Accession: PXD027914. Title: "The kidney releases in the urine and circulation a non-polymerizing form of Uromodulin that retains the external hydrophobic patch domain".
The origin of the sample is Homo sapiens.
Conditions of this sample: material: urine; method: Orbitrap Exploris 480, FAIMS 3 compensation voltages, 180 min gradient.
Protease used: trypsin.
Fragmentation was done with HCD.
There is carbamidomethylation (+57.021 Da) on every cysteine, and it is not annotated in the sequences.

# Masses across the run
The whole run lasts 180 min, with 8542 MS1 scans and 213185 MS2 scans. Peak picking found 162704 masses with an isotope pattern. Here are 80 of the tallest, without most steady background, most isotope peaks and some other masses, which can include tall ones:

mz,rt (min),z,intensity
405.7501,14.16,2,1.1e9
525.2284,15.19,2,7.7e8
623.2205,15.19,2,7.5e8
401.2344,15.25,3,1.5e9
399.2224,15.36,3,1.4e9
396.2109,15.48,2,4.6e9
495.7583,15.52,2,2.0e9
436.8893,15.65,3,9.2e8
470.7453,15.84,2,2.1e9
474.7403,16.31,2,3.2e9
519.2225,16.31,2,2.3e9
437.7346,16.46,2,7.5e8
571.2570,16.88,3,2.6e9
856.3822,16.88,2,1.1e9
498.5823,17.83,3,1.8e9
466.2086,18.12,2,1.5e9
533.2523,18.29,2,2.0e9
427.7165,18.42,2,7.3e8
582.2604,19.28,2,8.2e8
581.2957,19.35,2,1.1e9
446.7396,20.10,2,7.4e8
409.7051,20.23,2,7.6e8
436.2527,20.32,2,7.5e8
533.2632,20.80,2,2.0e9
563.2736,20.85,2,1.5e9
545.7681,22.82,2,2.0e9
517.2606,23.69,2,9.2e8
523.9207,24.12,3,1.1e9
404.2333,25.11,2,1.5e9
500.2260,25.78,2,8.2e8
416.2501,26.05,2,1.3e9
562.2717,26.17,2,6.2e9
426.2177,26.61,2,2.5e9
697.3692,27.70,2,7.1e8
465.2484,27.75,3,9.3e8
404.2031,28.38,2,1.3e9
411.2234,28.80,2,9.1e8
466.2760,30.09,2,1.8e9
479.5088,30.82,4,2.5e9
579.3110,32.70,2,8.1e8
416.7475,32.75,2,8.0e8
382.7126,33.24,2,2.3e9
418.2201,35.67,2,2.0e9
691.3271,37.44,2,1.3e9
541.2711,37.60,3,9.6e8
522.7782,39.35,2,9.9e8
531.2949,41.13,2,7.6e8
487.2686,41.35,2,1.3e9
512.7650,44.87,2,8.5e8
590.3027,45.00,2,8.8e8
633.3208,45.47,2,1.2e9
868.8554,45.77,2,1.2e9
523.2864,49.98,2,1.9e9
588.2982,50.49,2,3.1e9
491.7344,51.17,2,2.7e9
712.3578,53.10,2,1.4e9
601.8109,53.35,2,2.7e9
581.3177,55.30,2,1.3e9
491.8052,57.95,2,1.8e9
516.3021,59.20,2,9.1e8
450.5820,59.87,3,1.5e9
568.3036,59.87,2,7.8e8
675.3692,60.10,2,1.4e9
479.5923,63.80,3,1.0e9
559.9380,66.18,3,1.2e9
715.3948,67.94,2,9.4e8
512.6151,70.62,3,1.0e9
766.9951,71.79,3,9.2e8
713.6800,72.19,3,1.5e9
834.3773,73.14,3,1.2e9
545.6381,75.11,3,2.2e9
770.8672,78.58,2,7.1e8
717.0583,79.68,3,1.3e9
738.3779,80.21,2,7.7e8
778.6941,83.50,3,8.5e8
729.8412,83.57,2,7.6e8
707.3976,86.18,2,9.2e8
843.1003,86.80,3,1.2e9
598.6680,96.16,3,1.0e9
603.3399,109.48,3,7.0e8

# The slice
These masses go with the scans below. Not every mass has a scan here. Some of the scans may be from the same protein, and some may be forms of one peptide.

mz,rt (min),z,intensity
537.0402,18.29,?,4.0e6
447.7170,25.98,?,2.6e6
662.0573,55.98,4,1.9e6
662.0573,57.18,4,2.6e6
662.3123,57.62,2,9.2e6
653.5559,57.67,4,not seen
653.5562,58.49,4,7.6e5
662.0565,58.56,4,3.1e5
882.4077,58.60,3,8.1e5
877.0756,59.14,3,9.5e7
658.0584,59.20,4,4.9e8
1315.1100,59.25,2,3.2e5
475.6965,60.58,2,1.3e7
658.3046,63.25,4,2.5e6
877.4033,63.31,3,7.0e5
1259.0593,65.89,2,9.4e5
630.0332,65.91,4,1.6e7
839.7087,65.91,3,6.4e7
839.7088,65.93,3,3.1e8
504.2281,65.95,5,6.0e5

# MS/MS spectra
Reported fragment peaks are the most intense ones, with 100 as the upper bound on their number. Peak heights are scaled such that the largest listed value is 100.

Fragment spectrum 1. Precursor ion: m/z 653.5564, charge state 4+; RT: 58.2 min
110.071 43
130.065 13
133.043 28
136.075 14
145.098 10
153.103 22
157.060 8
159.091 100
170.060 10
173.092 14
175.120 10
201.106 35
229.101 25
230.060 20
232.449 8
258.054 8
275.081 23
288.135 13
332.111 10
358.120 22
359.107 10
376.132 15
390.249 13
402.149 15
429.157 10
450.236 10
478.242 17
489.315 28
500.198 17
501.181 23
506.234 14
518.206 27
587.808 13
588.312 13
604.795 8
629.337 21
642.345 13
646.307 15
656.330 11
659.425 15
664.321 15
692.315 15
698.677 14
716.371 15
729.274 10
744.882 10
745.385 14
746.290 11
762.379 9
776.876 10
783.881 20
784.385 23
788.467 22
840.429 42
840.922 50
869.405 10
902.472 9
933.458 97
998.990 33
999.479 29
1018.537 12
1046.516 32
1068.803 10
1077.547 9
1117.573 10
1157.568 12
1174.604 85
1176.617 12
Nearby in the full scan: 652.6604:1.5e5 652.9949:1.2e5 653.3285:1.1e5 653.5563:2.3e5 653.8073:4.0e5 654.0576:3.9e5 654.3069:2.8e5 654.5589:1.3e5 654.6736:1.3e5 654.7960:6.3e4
Peak assignments:
immonium H: 110.071
a1: 133.043
internal TA-CO: 145.098
immonium W: 159.091
internal TA: 173.092
internal PM-CO: 201.106
internal PM: 229.101
b2-NH3: 258.054
b2: 275.081
internal SDE: 332.111
b3-H2O: 358.120
b3-NH3: 359.107
b3: 376.132
y3: 390.249
b4-H2O: 429.157
y4: 489.315
b5-H2O: 500.198
b5-NH3: 501.181
b5: 518.206
y11(2+): 587.808
y11(2+) isotope: 588.312
y12(2+): 656.330
y6: 659.425
y19(3+): 698.677
b7-NH3: 729.274
b7: 746.290
y15(2+): 783.881
y15(2+) isotope: 784.385
y7: 788.467
y16(2+): 840.429
y17(2+): 933.458
y18(2+): 998.990
y10: 1077.547
y11-NH3: 1157.568
y11: 1174.604
Interpretation: CNTAAPMWLN(-nh3)GTHPSSDEGIVSRK (likely, 70%) / another sequence or form (long shot, 30%)
Protein: Uromodulin (UMOD, P07911), if the peptide is right

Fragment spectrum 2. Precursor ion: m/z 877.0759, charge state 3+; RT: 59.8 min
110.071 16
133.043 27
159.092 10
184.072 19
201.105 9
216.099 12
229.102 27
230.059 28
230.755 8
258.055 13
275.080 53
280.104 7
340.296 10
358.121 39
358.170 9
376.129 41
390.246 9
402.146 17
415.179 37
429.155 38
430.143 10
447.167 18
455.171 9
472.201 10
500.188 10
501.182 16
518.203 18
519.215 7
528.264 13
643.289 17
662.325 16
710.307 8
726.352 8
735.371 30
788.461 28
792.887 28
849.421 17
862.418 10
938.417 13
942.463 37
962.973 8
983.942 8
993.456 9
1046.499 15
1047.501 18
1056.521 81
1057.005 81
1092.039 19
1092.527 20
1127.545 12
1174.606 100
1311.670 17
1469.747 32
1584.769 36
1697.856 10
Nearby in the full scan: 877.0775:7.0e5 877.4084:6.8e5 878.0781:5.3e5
Peak assignments:
immonium H: 110.071
a1: 133.043
immonium W: 159.092
internal PM-CO: 201.105
internal NT: 216.099
internal PM: 229.102
b2-NH3: 258.055
b2: 275.080
b3-H2O: 358.121
internal NTAA: 358.170
b3: 376.129
y3: 390.246
internal PMW: 415.179
b4-H2O: 429.155
b4-NH3: 430.143
b4: 447.167
b5-H2O: 500.188
b5-NH3: 501.182
b5: 518.203
internal PMWL: 528.264
internal PMWLN(deam): 643.289
y14-H2O(2+): 726.352
y14(2+): 735.371
y7: 788.461
y15(2+): 792.887
y16(2+): 849.421
y17(2+): 942.463
y19-H2O(2+): 1047.501
y19(2+): 1056.521
y20(2+): 1092.039
y21(2+): 1127.545
y11: 1174.606
y12: 1311.670
y14: 1469.747
y15: 1584.769
y16: 1697.856
Interpretation: CNTAAPMWLN(deam)GTHPSSDEGIVSRK (near certain, 99%)
Protein: Uromodulin (UMOD, P07911)

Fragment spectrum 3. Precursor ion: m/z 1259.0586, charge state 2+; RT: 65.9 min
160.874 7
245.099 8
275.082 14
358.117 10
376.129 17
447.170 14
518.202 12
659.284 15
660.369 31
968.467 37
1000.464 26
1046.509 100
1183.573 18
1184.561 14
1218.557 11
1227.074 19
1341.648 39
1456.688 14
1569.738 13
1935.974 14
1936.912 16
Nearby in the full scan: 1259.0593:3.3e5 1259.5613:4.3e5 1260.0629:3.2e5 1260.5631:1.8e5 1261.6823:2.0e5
Against scan 2, this peptide measures about 112.10 Da lighter. Shared peaks include that scan's b2, b3, b4 and b5. Shifted by that mass, divided by the ion's charge: scan 2's y19(2+) to 1000.464 (y18(2+) here).
Peak assignments:
b2: 275.082
b3-H2O: 358.117
b3: 376.129
b4: 447.170
b5: 518.202
internal PM(ox)WLN(deam): 659.284
y6: 660.369
y18-CH4SO(2+): 968.467
y18(2+): 1000.464
y10: 1046.509
y11: 1183.573
y13: 1341.648
y14: 1456.688
y15: 1569.738
Interpretation: CNTAAPM(ox)WLN(deam)GTHPSSDEGIVSR (likely, 70%) / CNTAAPMW(ox)LN(deam)GTHPSSDEGIVSR (long shot, 10%) / CNTAAP(ox)MWLN(deam)GTHPSSDEGIVSR (long shot, 5%)
The fragments leave the site open.
Protein: Uromodulin (UMOD, P07911)

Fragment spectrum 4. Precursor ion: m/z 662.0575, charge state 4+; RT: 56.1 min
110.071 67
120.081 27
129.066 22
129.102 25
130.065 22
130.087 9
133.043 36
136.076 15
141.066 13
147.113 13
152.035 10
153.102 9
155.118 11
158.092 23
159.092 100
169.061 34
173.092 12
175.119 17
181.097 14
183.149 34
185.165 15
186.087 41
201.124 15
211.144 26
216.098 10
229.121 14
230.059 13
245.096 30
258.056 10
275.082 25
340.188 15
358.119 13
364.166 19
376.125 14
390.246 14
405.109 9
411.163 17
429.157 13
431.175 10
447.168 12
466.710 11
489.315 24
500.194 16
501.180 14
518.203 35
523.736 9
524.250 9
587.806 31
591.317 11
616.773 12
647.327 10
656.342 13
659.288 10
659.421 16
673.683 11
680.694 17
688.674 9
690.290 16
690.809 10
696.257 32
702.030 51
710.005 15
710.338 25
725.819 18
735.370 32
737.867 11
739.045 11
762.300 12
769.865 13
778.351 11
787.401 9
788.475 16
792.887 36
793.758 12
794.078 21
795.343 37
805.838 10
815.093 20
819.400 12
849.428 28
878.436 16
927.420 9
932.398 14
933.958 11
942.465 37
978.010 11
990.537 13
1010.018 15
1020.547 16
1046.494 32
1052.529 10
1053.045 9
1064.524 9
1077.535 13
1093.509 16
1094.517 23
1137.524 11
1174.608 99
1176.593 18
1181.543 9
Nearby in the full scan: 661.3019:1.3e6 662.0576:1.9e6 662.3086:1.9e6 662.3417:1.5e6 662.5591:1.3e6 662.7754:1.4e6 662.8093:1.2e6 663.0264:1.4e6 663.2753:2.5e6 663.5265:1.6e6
Relative to scan 2, the neutral mass is about 16.00 Da heavier. The peaks in common include scan 2's b5, y3, y7, y11, y14(2+), y15(2+), y16(2+) and y17(2+). Moved by the same mass, divided by the ion's charge: scan 2's y19(2+) to 1064.524.
Peak assignments:
immonium H: 110.071
y1-H2O: 129.102
y1-NH3: 130.087
a1: 133.043
y1: 147.113
immonium W: 159.092
internal TA: 173.092
internal LN(deam)-CO: 201.124
internal NT: 216.098
internal LN(deam): 229.121
internal PM(ox): 245.096
b2-NH3: 258.056
b2: 275.082
b3-H2O: 358.119
b3: 376.125
y3: 390.246
internal N(deam)GTH: 411.163
b4-H2O: 429.157
internal PM(ox)W: 431.175
b4: 447.168
y4: 489.315
b5-H2O: 500.194
b5-NH3: 501.180
b5: 518.203
y11(2+): 587.806
y12-H2O(2+): 647.327
y12(2+): 656.342
internal PM(ox)WLN(deam): 659.288
y6: 659.421
y19(3+): 710.005
y19(3+) isotope: 710.338
y14(2+): 735.370
b7: 762.300
y7: 788.475
y15(2+): 792.887
y16(2+): 849.428
y17-NH3(2+): 933.958
y17(2+): 942.465
y9: 990.537
y19(2+): 1064.524
y11: 1174.608
Interpretation: CNTAAPM(ox)WLN(deam)GTHPSSDEGIVSRK (very likely, 90%) / CNTAAP(ox)MWLN(deam)GTHPSSDEGIVSRK (long shot, 5%)
The fragments leave the site open.
Protein: Uromodulin (UMOD, P07911)

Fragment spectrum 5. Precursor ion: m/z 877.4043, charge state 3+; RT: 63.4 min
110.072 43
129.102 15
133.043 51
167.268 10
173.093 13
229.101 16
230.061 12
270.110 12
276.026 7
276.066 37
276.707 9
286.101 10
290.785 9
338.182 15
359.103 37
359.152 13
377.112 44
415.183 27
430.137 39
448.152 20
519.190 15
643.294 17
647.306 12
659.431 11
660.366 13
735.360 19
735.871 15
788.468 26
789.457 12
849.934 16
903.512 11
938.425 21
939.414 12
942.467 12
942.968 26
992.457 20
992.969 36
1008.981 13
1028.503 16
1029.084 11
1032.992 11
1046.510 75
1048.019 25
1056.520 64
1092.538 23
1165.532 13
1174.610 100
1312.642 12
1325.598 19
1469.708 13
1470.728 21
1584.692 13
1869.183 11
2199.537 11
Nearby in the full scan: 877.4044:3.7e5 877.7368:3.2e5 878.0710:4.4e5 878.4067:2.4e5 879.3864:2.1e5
Against scan 2, this peptide measures about 0.99 Da heavier. Shared peaks include that scan's y7, y11, y17(2+) and y19(2+). Shifted by that mass: that scan's b2 to 276.066, b3 to 377.112, b4 to 448.152, b5 to 519.190.
Peak assignments:
immonium H: 110.072
y1-H2O: 129.102
a1: 133.043
internal TA: 173.093
internal PM: 229.101
b2: 276.066
b3-H2O: 359.103
b3: 377.112
internal PMW: 415.183
b4-H2O: 430.137
b4: 448.152
b5: 519.190
internal PMWLN(deam): 643.294
y6: 659.431
y7: 788.468
y17(2+): 942.467
y17(2+) isotope: 942.968
y19(2+): 1056.520
y11: 1174.610
Interpretation: CN(deam)TAAPMWLN(deam)GTHPSSDEGIVSRK (very likely, 90%)
Protein: Uromodulin (UMOD, P07911)

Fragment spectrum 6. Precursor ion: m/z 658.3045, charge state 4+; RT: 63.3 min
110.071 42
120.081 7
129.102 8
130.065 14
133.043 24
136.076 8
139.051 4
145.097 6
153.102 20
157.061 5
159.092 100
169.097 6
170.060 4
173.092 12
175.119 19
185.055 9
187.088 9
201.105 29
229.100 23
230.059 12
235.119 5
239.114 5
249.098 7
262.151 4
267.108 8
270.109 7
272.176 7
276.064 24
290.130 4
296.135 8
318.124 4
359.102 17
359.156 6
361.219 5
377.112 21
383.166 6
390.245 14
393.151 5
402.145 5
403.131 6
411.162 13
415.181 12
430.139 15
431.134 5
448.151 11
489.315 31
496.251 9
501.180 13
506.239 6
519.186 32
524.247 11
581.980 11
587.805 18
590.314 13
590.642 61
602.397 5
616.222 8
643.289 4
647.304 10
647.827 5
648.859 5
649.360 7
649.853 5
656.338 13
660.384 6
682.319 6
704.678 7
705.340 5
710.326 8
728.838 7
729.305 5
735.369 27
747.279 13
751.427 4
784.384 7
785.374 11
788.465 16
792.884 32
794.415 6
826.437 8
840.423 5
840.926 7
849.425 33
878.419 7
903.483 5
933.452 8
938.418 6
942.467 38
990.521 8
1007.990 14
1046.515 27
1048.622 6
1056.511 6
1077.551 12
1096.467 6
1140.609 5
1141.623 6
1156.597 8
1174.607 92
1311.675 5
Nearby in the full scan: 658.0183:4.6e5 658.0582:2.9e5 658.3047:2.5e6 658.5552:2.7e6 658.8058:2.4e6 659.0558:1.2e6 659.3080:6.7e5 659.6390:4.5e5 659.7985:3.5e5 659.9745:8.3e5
The same neutral mass as scan 5, at another charge and at about the same time. The peaks in common include that scan's b2, b3, b4, b5, y7, y11, y17(2+) and y19(2+).
Peak assignments:
immonium H: 110.071
y1-H2O: 129.102
a1: 133.043
internal TA-CO: 145.097
immonium W: 159.092
internal AP: 169.097
internal TA: 173.092
internal PM-CO: 201.105
internal PM: 229.100
internal HP: 235.119
internal TH: 239.114
b2: 276.064
internal GTH: 296.135
b3-H2O: 359.102
internal N(deam)TAA: 359.156
b3: 377.112
y3: 390.245
internal N(deam)GTH: 411.162
internal PMW: 415.181
b4-H2O: 430.139
b4: 448.151
y4: 489.315
b5-H2O: 501.180
b5: 519.186
y11(2+): 587.805
y5: 602.397
internal PMWLN(deam): 643.289
y12-NH3(2+): 647.827
y12(2+): 656.338
y19(3+): 704.678
y14(2+): 735.369
b7: 747.279
y7: 788.465
y15(2+): 792.884
y16-H2O(2+): 840.423
y16-H2O(2+) isotope: 840.926
y16(2+): 849.425
y8: 903.483
y17-H2O(2+): 933.452
y17(2+): 942.467
y9: 990.521
y18(2+): 1007.990
y19(2+): 1056.511
y10: 1077.551
y11-H2O: 1156.597
y11: 1174.607
y12: 1311.675
Interpretation: CN(deam)TAAPMWLN(deam)GTHPSSDEGIVSRK (near certain, 99%)
Protein: Uromodulin (UMOD, P07911)

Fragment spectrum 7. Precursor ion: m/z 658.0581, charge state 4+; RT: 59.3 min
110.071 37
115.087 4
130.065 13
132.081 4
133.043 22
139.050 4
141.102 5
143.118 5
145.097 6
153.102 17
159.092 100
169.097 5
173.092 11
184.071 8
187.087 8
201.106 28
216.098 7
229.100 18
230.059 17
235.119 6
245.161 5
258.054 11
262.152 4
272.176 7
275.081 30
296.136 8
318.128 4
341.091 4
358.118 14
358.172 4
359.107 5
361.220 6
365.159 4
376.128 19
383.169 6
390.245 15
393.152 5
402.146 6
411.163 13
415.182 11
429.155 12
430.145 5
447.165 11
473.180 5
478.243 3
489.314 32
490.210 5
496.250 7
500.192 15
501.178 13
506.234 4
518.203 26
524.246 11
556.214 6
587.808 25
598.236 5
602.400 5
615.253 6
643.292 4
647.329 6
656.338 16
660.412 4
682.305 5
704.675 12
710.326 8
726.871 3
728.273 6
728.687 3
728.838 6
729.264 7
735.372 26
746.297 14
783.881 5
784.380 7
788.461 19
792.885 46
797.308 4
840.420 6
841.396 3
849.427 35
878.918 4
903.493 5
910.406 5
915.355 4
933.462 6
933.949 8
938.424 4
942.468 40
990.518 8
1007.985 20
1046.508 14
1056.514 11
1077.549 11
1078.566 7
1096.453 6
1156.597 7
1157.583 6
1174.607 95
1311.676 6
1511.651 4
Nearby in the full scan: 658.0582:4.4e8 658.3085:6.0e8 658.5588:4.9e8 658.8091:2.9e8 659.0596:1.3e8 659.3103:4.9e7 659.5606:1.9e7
Same neutral mass as scan 2, in a different charge state. The peaks in common include scan 2's y7, y11, y12, y14(2+), y15(2+), y16(2+), y17(2+) and y19(2+).
Peak assignments:
immonium H: 110.071
a1: 133.043
internal AP-CO: 141.102
internal TA-CO: 145.097
immonium W: 159.092
internal AP: 169.097
internal TA: 173.092
internal PM-CO: 201.106
internal NT: 216.098
internal PM: 229.100
internal HP: 235.119
y4(2+): 245.161
b2-NH3: 258.054
b2: 275.081
internal GTH: 296.136
internal MW: 318.128
b3-H2O: 358.118
internal NTAA: 358.172
b3-NH3: 359.107
b3: 376.128
y3: 390.245
internal N(deam)GTH: 411.163
internal PMW: 415.182
b4-H2O: 429.155
b4-NH3: 430.145
b4: 447.165
y4: 489.314
a5: 490.210
b5-H2O: 500.192
b5-NH3: 501.178
b5: 518.203
y11(2+): 587.808
b6-NH3: 598.236
y5: 602.400
b6: 615.253
internal PMWLN(deam): 643.292
y12-H2O(2+): 647.329
y12(2+): 656.338
y19(3+): 704.675
b7-NH3: 729.264
y14(2+): 735.372
b7: 746.297
y15-H2O(2+): 783.881
y15-NH3(2+): 784.380
y7: 788.461
y15(2+): 792.885
y16-H2O(2+): 840.420
y16(2+): 849.427
y8: 903.493
b8-NH3: 915.355
y17-H2O(2+): 933.462
y17-NH3(2+): 933.949
y17(2+): 942.468
y9: 990.518
y18(2+): 1007.985
y19(2+): 1056.514
y10: 1077.549
y11-H2O: 1156.597
y11-NH3: 1157.583
y11: 1174.607
y12: 1311.676
Interpretation: CNTAAPMWLN(deam)GTHPSSDEGIVSRK (near certain, 99%)
Protein: Uromodulin (UMOD, P07911)

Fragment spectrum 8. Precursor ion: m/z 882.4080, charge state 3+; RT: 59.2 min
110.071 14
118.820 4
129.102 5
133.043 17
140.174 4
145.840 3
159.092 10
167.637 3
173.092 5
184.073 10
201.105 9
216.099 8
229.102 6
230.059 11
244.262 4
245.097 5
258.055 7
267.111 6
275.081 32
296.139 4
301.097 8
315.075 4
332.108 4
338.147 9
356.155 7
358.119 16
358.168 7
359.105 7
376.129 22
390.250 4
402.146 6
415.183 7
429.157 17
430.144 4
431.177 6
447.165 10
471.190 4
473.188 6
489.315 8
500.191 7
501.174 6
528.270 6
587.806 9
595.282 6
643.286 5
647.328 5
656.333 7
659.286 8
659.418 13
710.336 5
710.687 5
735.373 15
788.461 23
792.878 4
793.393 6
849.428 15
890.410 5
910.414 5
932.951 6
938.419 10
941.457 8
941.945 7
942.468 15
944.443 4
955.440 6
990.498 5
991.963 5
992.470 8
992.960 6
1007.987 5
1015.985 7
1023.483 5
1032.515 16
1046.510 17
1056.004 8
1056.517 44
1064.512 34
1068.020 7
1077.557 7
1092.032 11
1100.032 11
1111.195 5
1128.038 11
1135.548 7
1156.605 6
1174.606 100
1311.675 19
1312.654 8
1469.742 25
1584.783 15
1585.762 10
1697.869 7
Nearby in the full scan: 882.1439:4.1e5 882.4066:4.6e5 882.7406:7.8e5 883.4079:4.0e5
Same neutral mass as scan 4, in a different charge state, but 3 min later. The peaks in common include that scan's y11, y11(2+), y12(2+), y14(2+), y15(2+), y16(2+), y17(2+) and y19(2+).
Peak assignments:
immonium H: 110.071
y1-H2O: 129.102
a1: 133.043
immonium W: 159.092
internal TA: 173.092
internal NT: 216.099
internal PM(ox): 245.097
b2-NH3: 258.055
b2: 275.081
internal SDE: 332.108
b3-H2O: 358.119
b3-NH3: 359.105
b3: 376.129
y3: 390.250
internal DEGI: 415.183
b4-H2O: 429.157
b4-NH3: 430.144
internal PM(ox)W: 431.177
b4: 447.165
y4: 489.315
b5-H2O: 500.191
b5-NH3: 501.174
y11(2+): 587.806
y12-H2O(2+): 647.328
y12(2+): 656.333
internal PM(ox)WLN(deam): 659.286
y6: 659.418
y14(2+): 735.373
y7: 788.461
y15(2+): 792.878
y16(2+): 849.428
y17(2+): 942.468
y18(2+): 1015.985
y19-CH4SO(2+): 1032.515
y19-NH3(2+): 1056.004
y19(2+): 1064.512
y10: 1077.557
y20(2+): 1100.032
y21(2+): 1135.548
y11-H2O: 1156.605
y11: 1174.606
y12: 1311.675
y14: 1469.742
y15: 1584.783
y16: 1697.869
Interpretation: CNTAAPM(ox)WLN(deam)GTHPSSDEGIVSRK (very likely, 85%) / CNTAAP(ox)MWLN(deam)GTHPSSDEGIVSRK (long shot, 10%)
The fragments leave the site open.
Protein: Uromodulin (UMOD, P07911)

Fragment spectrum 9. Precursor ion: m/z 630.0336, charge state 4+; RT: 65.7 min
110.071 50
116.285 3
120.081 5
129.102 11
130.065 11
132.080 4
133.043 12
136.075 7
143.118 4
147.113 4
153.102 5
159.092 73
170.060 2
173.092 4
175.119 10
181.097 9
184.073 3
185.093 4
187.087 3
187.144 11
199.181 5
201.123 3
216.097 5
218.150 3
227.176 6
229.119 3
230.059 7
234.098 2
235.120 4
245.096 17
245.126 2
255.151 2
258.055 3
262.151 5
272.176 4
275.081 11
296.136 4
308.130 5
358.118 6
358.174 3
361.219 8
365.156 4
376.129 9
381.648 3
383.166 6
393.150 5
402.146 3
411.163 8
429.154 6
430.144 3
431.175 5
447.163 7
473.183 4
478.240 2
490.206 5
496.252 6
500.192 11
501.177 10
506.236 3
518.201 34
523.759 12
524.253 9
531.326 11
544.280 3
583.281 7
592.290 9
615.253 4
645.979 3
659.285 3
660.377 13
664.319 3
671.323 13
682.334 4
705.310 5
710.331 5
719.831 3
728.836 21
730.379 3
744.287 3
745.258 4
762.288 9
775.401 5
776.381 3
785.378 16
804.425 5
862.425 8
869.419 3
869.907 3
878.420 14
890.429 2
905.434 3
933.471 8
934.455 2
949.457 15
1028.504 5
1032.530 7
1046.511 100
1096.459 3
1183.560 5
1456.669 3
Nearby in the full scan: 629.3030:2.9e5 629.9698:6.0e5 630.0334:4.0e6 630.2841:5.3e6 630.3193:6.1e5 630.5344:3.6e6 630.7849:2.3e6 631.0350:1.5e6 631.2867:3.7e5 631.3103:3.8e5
Compared with scan 4, this peptide measures about 128.10 Da lighter. Recurring here: that scan's b2, b3, b4, b5 and b7. Shifted by that mass: that scan's y3 to 262.151 (y2 here), y4 to 361.219 (y3 here), y6 to 531.326 (y5 here), y9 to 862.425 (y8 here), y11 to 1046.511 (y10 here).
Peak assignments:
immonium H: 110.071
a1: 133.043
immonium W: 159.092
internal TA: 173.092
y1: 175.119
internal PS: 185.093
internal LN(deam)-CO: 201.123
internal NT: 216.097
internal LN(deam): 229.119
internal HP: 235.120
internal PM(ox): 245.096
y2-NH3: 245.126
b2-NH3: 258.055
y2: 262.151
b2: 275.081
internal GTH: 296.136
b3-H2O: 358.118
internal NTAA: 358.174
y3: 361.219
b3: 376.129
internal N(deam)GTH: 411.163
b4-H2O: 429.154
b4-NH3: 430.144
internal PM(ox)W: 431.175
b4: 447.163
a5: 490.206
b5-H2O: 500.192
b5-NH3: 501.177
b5: 518.201
y10(2+): 523.759
y5: 531.326
y11-H2O(2+): 583.281
y11(2+): 592.290
b6: 615.253
internal PM(ox)WLN(deam): 659.285
y13(2+): 671.323
y14-H2O(2+): 719.831
y14(2+): 728.836
b7-H2O: 744.287
b7-NH3: 745.258
b7: 762.288
y7: 775.401
y15-H2O(2+): 776.381
y15(2+): 785.378
y8: 862.425
y16-H2O(2+): 869.419
y16-NH3(2+): 869.907
y16(2+): 878.420
y9: 949.457
y10-H2O: 1028.504
y10: 1046.511
y11: 1183.560
y14: 1456.669
Interpretation: CNTAAPM(ox)WLN(deam)GTHPSSDEGIVSR (near certain, 98%)
Protein: Uromodulin (UMOD, P07911)

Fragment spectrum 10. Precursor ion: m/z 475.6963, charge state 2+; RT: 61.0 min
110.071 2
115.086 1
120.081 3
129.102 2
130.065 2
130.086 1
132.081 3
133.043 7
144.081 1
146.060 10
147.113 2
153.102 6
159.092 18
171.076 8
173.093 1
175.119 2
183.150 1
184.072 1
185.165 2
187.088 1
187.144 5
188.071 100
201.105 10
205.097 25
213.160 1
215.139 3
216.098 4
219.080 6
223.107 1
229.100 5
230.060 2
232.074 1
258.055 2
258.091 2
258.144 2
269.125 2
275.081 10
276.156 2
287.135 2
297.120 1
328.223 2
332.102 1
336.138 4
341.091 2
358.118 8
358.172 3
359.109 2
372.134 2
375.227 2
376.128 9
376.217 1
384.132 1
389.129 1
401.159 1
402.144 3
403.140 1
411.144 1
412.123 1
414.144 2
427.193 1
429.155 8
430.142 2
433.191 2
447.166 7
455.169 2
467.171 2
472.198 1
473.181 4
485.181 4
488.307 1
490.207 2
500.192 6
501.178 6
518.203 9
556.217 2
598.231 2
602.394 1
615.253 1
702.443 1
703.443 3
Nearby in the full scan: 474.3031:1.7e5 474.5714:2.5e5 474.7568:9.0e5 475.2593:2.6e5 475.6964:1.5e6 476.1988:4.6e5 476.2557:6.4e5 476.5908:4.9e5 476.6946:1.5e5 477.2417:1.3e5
Compared with scan 7, this peptide measures about 1678.83 Da lighter. The peaks in common include scan 7's b2, b3, b4, b5 and b6.
Peak assignments:
a1: 133.043
immonium W: 159.092
y1-H2O: 187.088
y1: 205.097
b2-NH3: 258.055
internal NTA-H2O: 269.125
b2: 275.081
internal NTA: 287.135
y2: 336.138
b3-H2O: 358.118
internal NTAA: 358.172
b3: 376.128
b4-H2O: 429.155
b4-NH3: 430.142
y3: 433.191
b4: 447.166
a5: 490.207
b5-H2O: 500.192
b5-NH3: 501.178
b5: 518.203
b6-NH3: 598.231
b6: 615.253
Interpretation: CNTAAPMW (near certain, 99%)
Protein: Uromodulin (UMOD, P07911)

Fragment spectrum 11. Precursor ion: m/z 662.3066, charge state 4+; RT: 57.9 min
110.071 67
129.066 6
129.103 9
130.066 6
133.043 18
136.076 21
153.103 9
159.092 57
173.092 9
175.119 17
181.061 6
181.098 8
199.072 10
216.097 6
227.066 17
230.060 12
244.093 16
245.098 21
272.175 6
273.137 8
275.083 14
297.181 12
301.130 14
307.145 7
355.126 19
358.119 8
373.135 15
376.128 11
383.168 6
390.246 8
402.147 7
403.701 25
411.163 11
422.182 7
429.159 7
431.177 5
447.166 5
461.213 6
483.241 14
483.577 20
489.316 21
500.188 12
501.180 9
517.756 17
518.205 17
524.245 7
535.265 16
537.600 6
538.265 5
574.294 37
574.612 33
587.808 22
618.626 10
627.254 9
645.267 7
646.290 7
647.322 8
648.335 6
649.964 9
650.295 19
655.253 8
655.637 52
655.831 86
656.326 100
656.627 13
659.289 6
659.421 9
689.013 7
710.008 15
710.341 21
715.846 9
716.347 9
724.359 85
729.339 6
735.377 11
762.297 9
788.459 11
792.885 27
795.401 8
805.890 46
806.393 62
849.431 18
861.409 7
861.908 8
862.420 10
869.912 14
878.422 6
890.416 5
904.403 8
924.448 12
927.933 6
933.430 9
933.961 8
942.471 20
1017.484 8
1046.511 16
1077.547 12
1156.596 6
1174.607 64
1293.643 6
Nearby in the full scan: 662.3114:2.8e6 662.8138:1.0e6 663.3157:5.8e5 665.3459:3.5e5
Peak assignments:
immonium H: 110.071
y1-H2O: 129.103
a1: 133.043
immonium W: 159.092
b2: 275.083
b3-H2O: 358.119
b3: 376.128
y3: 390.246
internal N(deam)GTH: 411.163
b4-H2O: 429.159
internal PM(ox)W: 431.177
b4: 447.166
y4: 489.316
b5-H2O: 500.188
b5-NH3: 501.180
b5: 518.205
y11(2+): 587.808
y12-H2O(2+): 647.322
y12(2+): 656.326
internal PM(ox)WLN(deam): 659.289
y6: 659.421
y19(3+): 710.008
y19(3+) isotope: 710.341
y14(2+): 735.377
b7: 762.297
y7: 788.459
y15(2+): 792.885
y16(2+): 849.431
y17-NH3(2+): 933.961
y17(2+): 942.471
y10: 1077.547
y11-H2O: 1156.596
y11: 1174.607
y12-H2O: 1293.643
Interpretation: CNTAAPM(ox)WLN(deam)GTHPSSDEGIVSRK with an M+1 precursor (very likely, 90%)
Protein: Uromodulin (UMOD, P07911)

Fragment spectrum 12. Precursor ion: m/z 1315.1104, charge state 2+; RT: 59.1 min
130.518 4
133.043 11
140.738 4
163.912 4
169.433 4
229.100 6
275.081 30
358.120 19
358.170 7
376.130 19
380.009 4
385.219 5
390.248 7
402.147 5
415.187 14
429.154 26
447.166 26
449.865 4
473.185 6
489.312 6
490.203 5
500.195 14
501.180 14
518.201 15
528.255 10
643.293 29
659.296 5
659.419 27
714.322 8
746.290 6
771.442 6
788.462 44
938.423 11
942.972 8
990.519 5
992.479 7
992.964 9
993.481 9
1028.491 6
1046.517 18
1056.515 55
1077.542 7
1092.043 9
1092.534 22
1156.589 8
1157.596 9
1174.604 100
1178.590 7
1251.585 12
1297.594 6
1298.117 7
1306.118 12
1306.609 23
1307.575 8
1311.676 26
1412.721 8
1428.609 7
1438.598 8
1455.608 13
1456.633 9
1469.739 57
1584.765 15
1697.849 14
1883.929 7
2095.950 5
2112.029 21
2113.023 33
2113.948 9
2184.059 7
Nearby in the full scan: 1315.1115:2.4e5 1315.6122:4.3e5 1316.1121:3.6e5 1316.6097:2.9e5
The same neutral mass as scan 2, at another charge. The peaks in common include scan 2's y7, y11, y12, y14, y15, y16, y19(2+) and y20(2+).
Peak assignments:
a1: 133.043
internal PM: 229.100
b2: 275.081
b3-H2O: 358.120
internal NTAA: 358.170
b3: 376.130
y3: 390.248
b4-H2O: 429.154
b4: 447.166
y4: 489.312
b5-H2O: 500.195
b5-NH3: 501.180
b5: 518.201
internal PMWLN(deam): 643.293
y6: 659.419
b7: 746.290
y7-NH3: 771.442
y7: 788.462
y9: 990.519
y19(2+): 1056.515
y10: 1077.542
y20(2+): 1092.043
y11-H2O: 1156.589
y11-NH3: 1157.596
y11: 1174.604
prec-H2O(2+): 1306.118
prec-NH3(2+): 1306.609
y12: 1311.676
y13: 1412.721
b13-NH3: 1438.598
b13: 1455.608
y14: 1469.739
y15: 1584.765
y16: 1697.849
y17: 1883.929
y19: 2112.029
y19 isotope: 2113.023
Interpretation: CNTAAPMWLN(deam)GTHPSSDEGIVSRK (near certain, 99%)
Protein: Uromodulin (UMOD, P07911)

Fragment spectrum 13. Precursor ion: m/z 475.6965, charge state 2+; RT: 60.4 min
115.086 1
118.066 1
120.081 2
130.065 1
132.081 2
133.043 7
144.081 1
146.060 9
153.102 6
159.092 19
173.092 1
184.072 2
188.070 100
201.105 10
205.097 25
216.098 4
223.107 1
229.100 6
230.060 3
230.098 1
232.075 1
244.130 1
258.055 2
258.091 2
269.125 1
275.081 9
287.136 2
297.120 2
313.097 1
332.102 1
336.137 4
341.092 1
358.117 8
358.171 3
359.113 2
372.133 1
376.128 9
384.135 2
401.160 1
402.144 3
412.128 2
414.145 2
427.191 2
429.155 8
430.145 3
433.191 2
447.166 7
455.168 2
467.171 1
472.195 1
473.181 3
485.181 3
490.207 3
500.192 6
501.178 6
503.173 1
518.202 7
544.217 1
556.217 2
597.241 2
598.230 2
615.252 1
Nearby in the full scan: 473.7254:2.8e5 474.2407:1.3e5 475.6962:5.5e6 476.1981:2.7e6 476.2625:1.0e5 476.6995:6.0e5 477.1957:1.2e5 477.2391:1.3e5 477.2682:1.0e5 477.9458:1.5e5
The same precursor as scan 10. Shared peaks include scan 10's b2, b3, b4, b5, b6, y1, y2 and y3.
Peak assignments:
a1: 133.043
immonium W: 159.092
y1: 205.097
internal TAA: 244.130
b2-NH3: 258.055
internal NTA-H2O: 269.125
b2: 275.081
internal NTA: 287.136
y2: 336.137
b3-H2O: 358.117
internal NTAA: 358.171
b3: 376.128
b4-H2O: 429.155
y3: 433.191
b4: 447.166
a5: 490.207
b5-H2O: 500.192
b5-NH3: 501.178
b5: 518.202
b6-H2O: 597.241
b6-NH3: 598.230
b6: 615.252
Interpretation: CNTAAPMW (near certain, 99%)
Protein: Uromodulin (UMOD, P07911)

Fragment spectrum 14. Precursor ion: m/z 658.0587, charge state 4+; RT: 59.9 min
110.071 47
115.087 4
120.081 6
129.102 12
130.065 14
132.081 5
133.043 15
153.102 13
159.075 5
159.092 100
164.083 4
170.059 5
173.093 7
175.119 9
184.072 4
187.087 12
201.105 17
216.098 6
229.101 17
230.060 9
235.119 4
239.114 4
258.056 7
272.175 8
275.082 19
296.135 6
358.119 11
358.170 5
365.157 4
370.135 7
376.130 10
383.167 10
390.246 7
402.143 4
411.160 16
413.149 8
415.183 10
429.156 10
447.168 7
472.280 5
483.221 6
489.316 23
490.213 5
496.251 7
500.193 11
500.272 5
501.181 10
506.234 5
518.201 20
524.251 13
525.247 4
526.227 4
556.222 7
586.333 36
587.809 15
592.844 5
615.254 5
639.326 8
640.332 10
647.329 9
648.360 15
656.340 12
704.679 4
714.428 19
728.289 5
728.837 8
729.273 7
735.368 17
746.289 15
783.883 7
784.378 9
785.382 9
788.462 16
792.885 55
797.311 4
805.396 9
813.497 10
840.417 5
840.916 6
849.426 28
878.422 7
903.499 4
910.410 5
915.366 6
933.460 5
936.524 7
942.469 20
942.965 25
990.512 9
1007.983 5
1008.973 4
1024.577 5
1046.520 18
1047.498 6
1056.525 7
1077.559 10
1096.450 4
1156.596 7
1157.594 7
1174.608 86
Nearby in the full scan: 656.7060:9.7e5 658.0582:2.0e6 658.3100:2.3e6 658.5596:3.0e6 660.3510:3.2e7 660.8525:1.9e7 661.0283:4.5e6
Same neutral mass as scan 2, in a different charge state and at about the same time. The peaks in common include scan 2's y3, y7, y11, y14(2+), y15(2+), y16(2+), y17(2+) and y19(2+).
Peak assignments:
immonium H: 110.071
y1-H2O: 129.102
a1: 133.043
internal GT: 159.075
immonium W: 159.092
internal TA: 173.093
internal PM-CO: 201.105
internal NT: 216.098
internal PM: 229.101
internal HP: 235.119
internal TH: 239.114
b2-NH3: 258.056
b2: 275.082
internal GTH: 296.135
b3-H2O: 358.119
internal NTAA: 358.170
b3: 376.130
y3: 390.246
internal N(deam)GTH: 411.160
internal PMW: 415.183
b4-H2O: 429.156
b4: 447.168
y4-NH3: 472.280
y4: 489.316
b5-H2O: 500.193
b5-NH3: 501.181
b5: 518.201
y11(2+): 587.809
b6: 615.254
y12-H2O(2+): 647.329
y12(2+): 656.340
y19(3+): 704.679
b7-H2O: 728.289
b7-NH3: 729.273
y14(2+): 735.368
b7: 746.289
y15-H2O(2+): 783.883
y15-NH3(2+): 784.378
y7: 788.462
y15(2+): 792.885
y16-H2O(2+): 840.417
y16-NH3(2+): 840.916
y16(2+): 849.426
y8: 903.499
b8-NH3: 915.366
y17-H2O(2+): 933.460
y17(2+): 942.469
y17(2+) isotope: 942.965
y9: 990.512
y18(2+): 1007.983
y19-H2O(2+): 1047.498
y19(2+): 1056.525
y10: 1077.559
y11-H2O: 1156.596
y11-NH3: 1157.594
y11: 1174.608
Interpretation: CNTAAPMWLN(deam)GTHPSSDEGIVSRK (near certain, 99%)
Protein: Uromodulin (UMOD, P07911)

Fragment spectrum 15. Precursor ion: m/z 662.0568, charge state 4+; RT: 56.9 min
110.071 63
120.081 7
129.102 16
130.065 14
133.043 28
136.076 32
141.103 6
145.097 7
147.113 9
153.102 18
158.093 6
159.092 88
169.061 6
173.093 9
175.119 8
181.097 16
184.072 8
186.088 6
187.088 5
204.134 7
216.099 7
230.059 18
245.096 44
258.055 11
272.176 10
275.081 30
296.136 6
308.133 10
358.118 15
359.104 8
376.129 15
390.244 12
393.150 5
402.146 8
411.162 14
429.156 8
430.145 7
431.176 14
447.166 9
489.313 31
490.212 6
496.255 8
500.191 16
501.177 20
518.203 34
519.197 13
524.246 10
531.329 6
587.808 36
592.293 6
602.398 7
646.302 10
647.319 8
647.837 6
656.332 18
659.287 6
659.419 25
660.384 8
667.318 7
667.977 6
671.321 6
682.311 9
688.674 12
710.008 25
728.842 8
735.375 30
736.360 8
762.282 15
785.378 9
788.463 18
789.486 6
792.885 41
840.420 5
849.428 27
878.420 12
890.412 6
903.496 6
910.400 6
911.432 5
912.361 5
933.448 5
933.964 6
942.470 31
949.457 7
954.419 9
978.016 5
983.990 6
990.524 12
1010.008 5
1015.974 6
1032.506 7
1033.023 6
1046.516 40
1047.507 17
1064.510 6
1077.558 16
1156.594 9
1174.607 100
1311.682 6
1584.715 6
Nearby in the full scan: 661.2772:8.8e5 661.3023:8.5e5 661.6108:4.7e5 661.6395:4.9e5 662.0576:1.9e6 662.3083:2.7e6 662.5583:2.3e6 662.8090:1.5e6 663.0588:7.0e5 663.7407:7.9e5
The same precursor as scan 4. Recurring here: that scan's y11(2+), y12(2+), y14(2+), y15(2+), y16(2+), y17(2+), y19(2+) and y19(3+).
Peak assignments:
immonium H: 110.071
y1-H2O: 129.102
a1: 133.043
internal TA-CO: 145.097
y1: 147.113
immonium W: 159.092
internal TA: 173.093
internal NT: 216.099
internal PM(ox): 245.096
b2-NH3: 258.055
b2: 275.081
internal GTH: 296.136
b3-H2O: 358.118
b3-NH3: 359.104
b3: 376.129
y3: 390.244
internal N(deam)GTH: 411.162
b4-H2O: 429.156
b4-NH3: 430.145
internal PM(ox)W: 431.176
b4: 447.166
y4: 489.313
a5: 490.212
b5-H2O: 500.191
b5-NH3: 501.177
b5: 518.203
y11(2+): 587.808
y5: 602.398
y12(2+): 656.332
internal PM(ox)WLN(deam): 659.287
y6: 659.419
y19(3+): 710.008
y14(2+): 735.375
y7: 788.463
y15(2+): 792.885
y16-H2O(2+): 840.420
y16(2+): 849.428
y8: 903.496
y17-NH3(2+): 933.964
y17(2+): 942.470
y18-CH4SO(2+): 983.990
y9: 990.524
y18(2+): 1015.974
y19-CH4SO(2+): 1032.506
y19(2+): 1064.510
y10: 1077.558
y11-H2O: 1156.594
y11: 1174.607
Interpretation: CNTAAPM(ox)WLN(deam)GTHPSSDEGIVSRK (very likely, 95%)
Protein: Uromodulin (UMOD, P07911)

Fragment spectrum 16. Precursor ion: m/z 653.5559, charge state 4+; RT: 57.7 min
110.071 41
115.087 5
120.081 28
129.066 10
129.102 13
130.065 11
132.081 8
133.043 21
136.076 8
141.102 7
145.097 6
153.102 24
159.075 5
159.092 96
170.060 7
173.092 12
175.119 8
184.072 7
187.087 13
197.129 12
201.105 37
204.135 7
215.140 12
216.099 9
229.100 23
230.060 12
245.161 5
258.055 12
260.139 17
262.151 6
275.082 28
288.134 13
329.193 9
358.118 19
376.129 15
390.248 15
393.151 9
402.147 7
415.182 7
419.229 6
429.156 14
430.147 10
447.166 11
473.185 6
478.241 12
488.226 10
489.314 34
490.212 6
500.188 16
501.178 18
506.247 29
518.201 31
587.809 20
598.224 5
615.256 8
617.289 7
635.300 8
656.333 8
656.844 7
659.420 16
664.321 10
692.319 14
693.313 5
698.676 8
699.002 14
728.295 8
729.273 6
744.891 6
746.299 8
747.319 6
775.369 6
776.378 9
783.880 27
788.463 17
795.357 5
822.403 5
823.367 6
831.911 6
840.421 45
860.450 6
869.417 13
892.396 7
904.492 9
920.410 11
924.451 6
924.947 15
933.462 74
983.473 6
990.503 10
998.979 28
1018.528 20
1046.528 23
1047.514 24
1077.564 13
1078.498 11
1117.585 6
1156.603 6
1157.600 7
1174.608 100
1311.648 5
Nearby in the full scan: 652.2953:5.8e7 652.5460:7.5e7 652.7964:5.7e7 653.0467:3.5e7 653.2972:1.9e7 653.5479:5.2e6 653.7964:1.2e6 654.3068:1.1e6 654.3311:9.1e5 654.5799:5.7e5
Compared with scan 7, the neutral mass is about 18.01 Da lighter. Recurring here: scan 7's y4, y4(2+), y7, y10, y11, y11(2+), y12 and y12(2+). Moved by the same mass, divided by the ion's charge: that scan's y15(2+) to 783.880, y16(2+) to 840.421, y17(2+) to 933.462, y18(2+) to 998.979, y19(2+) to 1047.514.
Peak assignments:
immonium H: 110.071
y1-H2O: 129.102
a1: 133.043
internal TA-CO: 145.097
internal GT: 159.075
immonium W: 159.092
internal TA: 173.092
internal PM-CO: 201.105
internal NT: 216.099
internal PM: 229.100
y4(2+): 245.161
b2-NH3: 258.055
b2: 275.082
b3-H2O: 358.118
b3: 376.129
y3: 390.248
internal N(-nh3)GTH: 393.151
internal PMW: 415.182
b4-H2O: 429.156
b4-NH3: 430.147
b4: 447.166
y4: 489.314
a5: 490.212
b5-H2O: 500.188
b5-NH3: 501.178
b5: 518.201
y11(2+): 587.809
b6-NH3: 598.224
b6: 615.256
y12(2+): 656.333
y6: 659.420
y19(3+): 698.676
b7-H2O: 728.295
b7-NH3: 729.273
b7: 746.299
y15-NH3(2+): 775.369
y15(2+): 783.880
y7: 788.463
y16-NH3(2+): 831.911
y16(2+): 840.421
y17-H2O(2+): 924.451
y17-NH3(2+): 924.947
y17(2+): 933.462
y18(2+): 998.979
y19(2+): 1047.514
y10: 1077.564
y11-H2O: 1156.603
y11-H2O isotope: 1157.600
y11: 1174.608
y12: 1311.648
Interpretation: CNTAAPMWLN(-nh3)GTHPSSDEGIVSRK (likely, 70%) / another sequence or form (long shot, 30%)
Protein: Uromodulin (UMOD, P07911), if the peptide is right

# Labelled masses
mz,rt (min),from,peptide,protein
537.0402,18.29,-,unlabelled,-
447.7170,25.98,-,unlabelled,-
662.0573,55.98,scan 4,CNTAAPM(ox)WLN(deam)GTHPSSDEGIVSRK (site uncertain),UMOD
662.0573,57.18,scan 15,CNTAAPM(ox)WLN(deam)GTHPSSDEGIVSRK,UMOD
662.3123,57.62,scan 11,CNTAAPM(ox)WLN(deam)GTHPSSDEGIVSRK with an M+1 precursor,UMOD
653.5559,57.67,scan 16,CNTAAPMWLN(-nh3)GTHPSSDEGIVSRK (uncertain),"UMOD, if the peptide is right"
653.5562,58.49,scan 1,CNTAAPMWLN(-nh3)GTHPSSDEGIVSRK (uncertain),"UMOD, if the peptide is right"
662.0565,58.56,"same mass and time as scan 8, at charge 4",CNTAAPM(ox)WLN(deam)GTHPSSDEGIVSRK (site uncertain),UMOD
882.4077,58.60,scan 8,CNTAAPM(ox)WLN(deam)GTHPSSDEGIVSRK (site uncertain),UMOD
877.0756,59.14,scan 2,CNTAAPMWLN(deam)GTHPSSDEGIVSRK,UMOD
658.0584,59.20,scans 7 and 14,CNTAAPMWLN(deam)GTHPSSDEGIVSRK,UMOD
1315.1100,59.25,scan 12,CNTAAPMWLN(deam)GTHPSSDEGIVSRK,UMOD
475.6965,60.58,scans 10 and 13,CNTAAPMW,UMOD
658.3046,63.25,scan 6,CN(deam)TAAPMWLN(deam)GTHPSSDEGIVSRK,UMOD
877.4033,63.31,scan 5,CN(deam)TAAPMWLN(deam)GTHPSSDEGIVSRK,UMOD
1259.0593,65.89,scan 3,CNTAAPM(ox)WLN(deam)GTHPSSDEGIVSR (site uncertain),UMOD
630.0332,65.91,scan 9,CNTAAPM(ox)WLN(deam)GTHPSSDEGIVSR,UMOD
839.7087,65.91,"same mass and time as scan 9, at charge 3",CNTAAPM(ox)WLN(deam)GTHPSSDEGIVSR,UMOD
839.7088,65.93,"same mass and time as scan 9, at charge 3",CNTAAPM(ox)WLN(deam)GTHPSSDEGIVSR,UMOD
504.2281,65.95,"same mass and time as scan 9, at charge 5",CNTAAPM(ox)WLN(deam)GTHPSSDEGIVSR,UMOD

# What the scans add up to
- Scans 2, 3, 4, 5, 6, 7, 8, 9, 10, 11, 12, 13, 14 and 15: 3 peptides of Uromodulin (UMOD, P07911). These scans cover residues 223-246 of its 640 residues. Scans 1 and 16 may belong here too.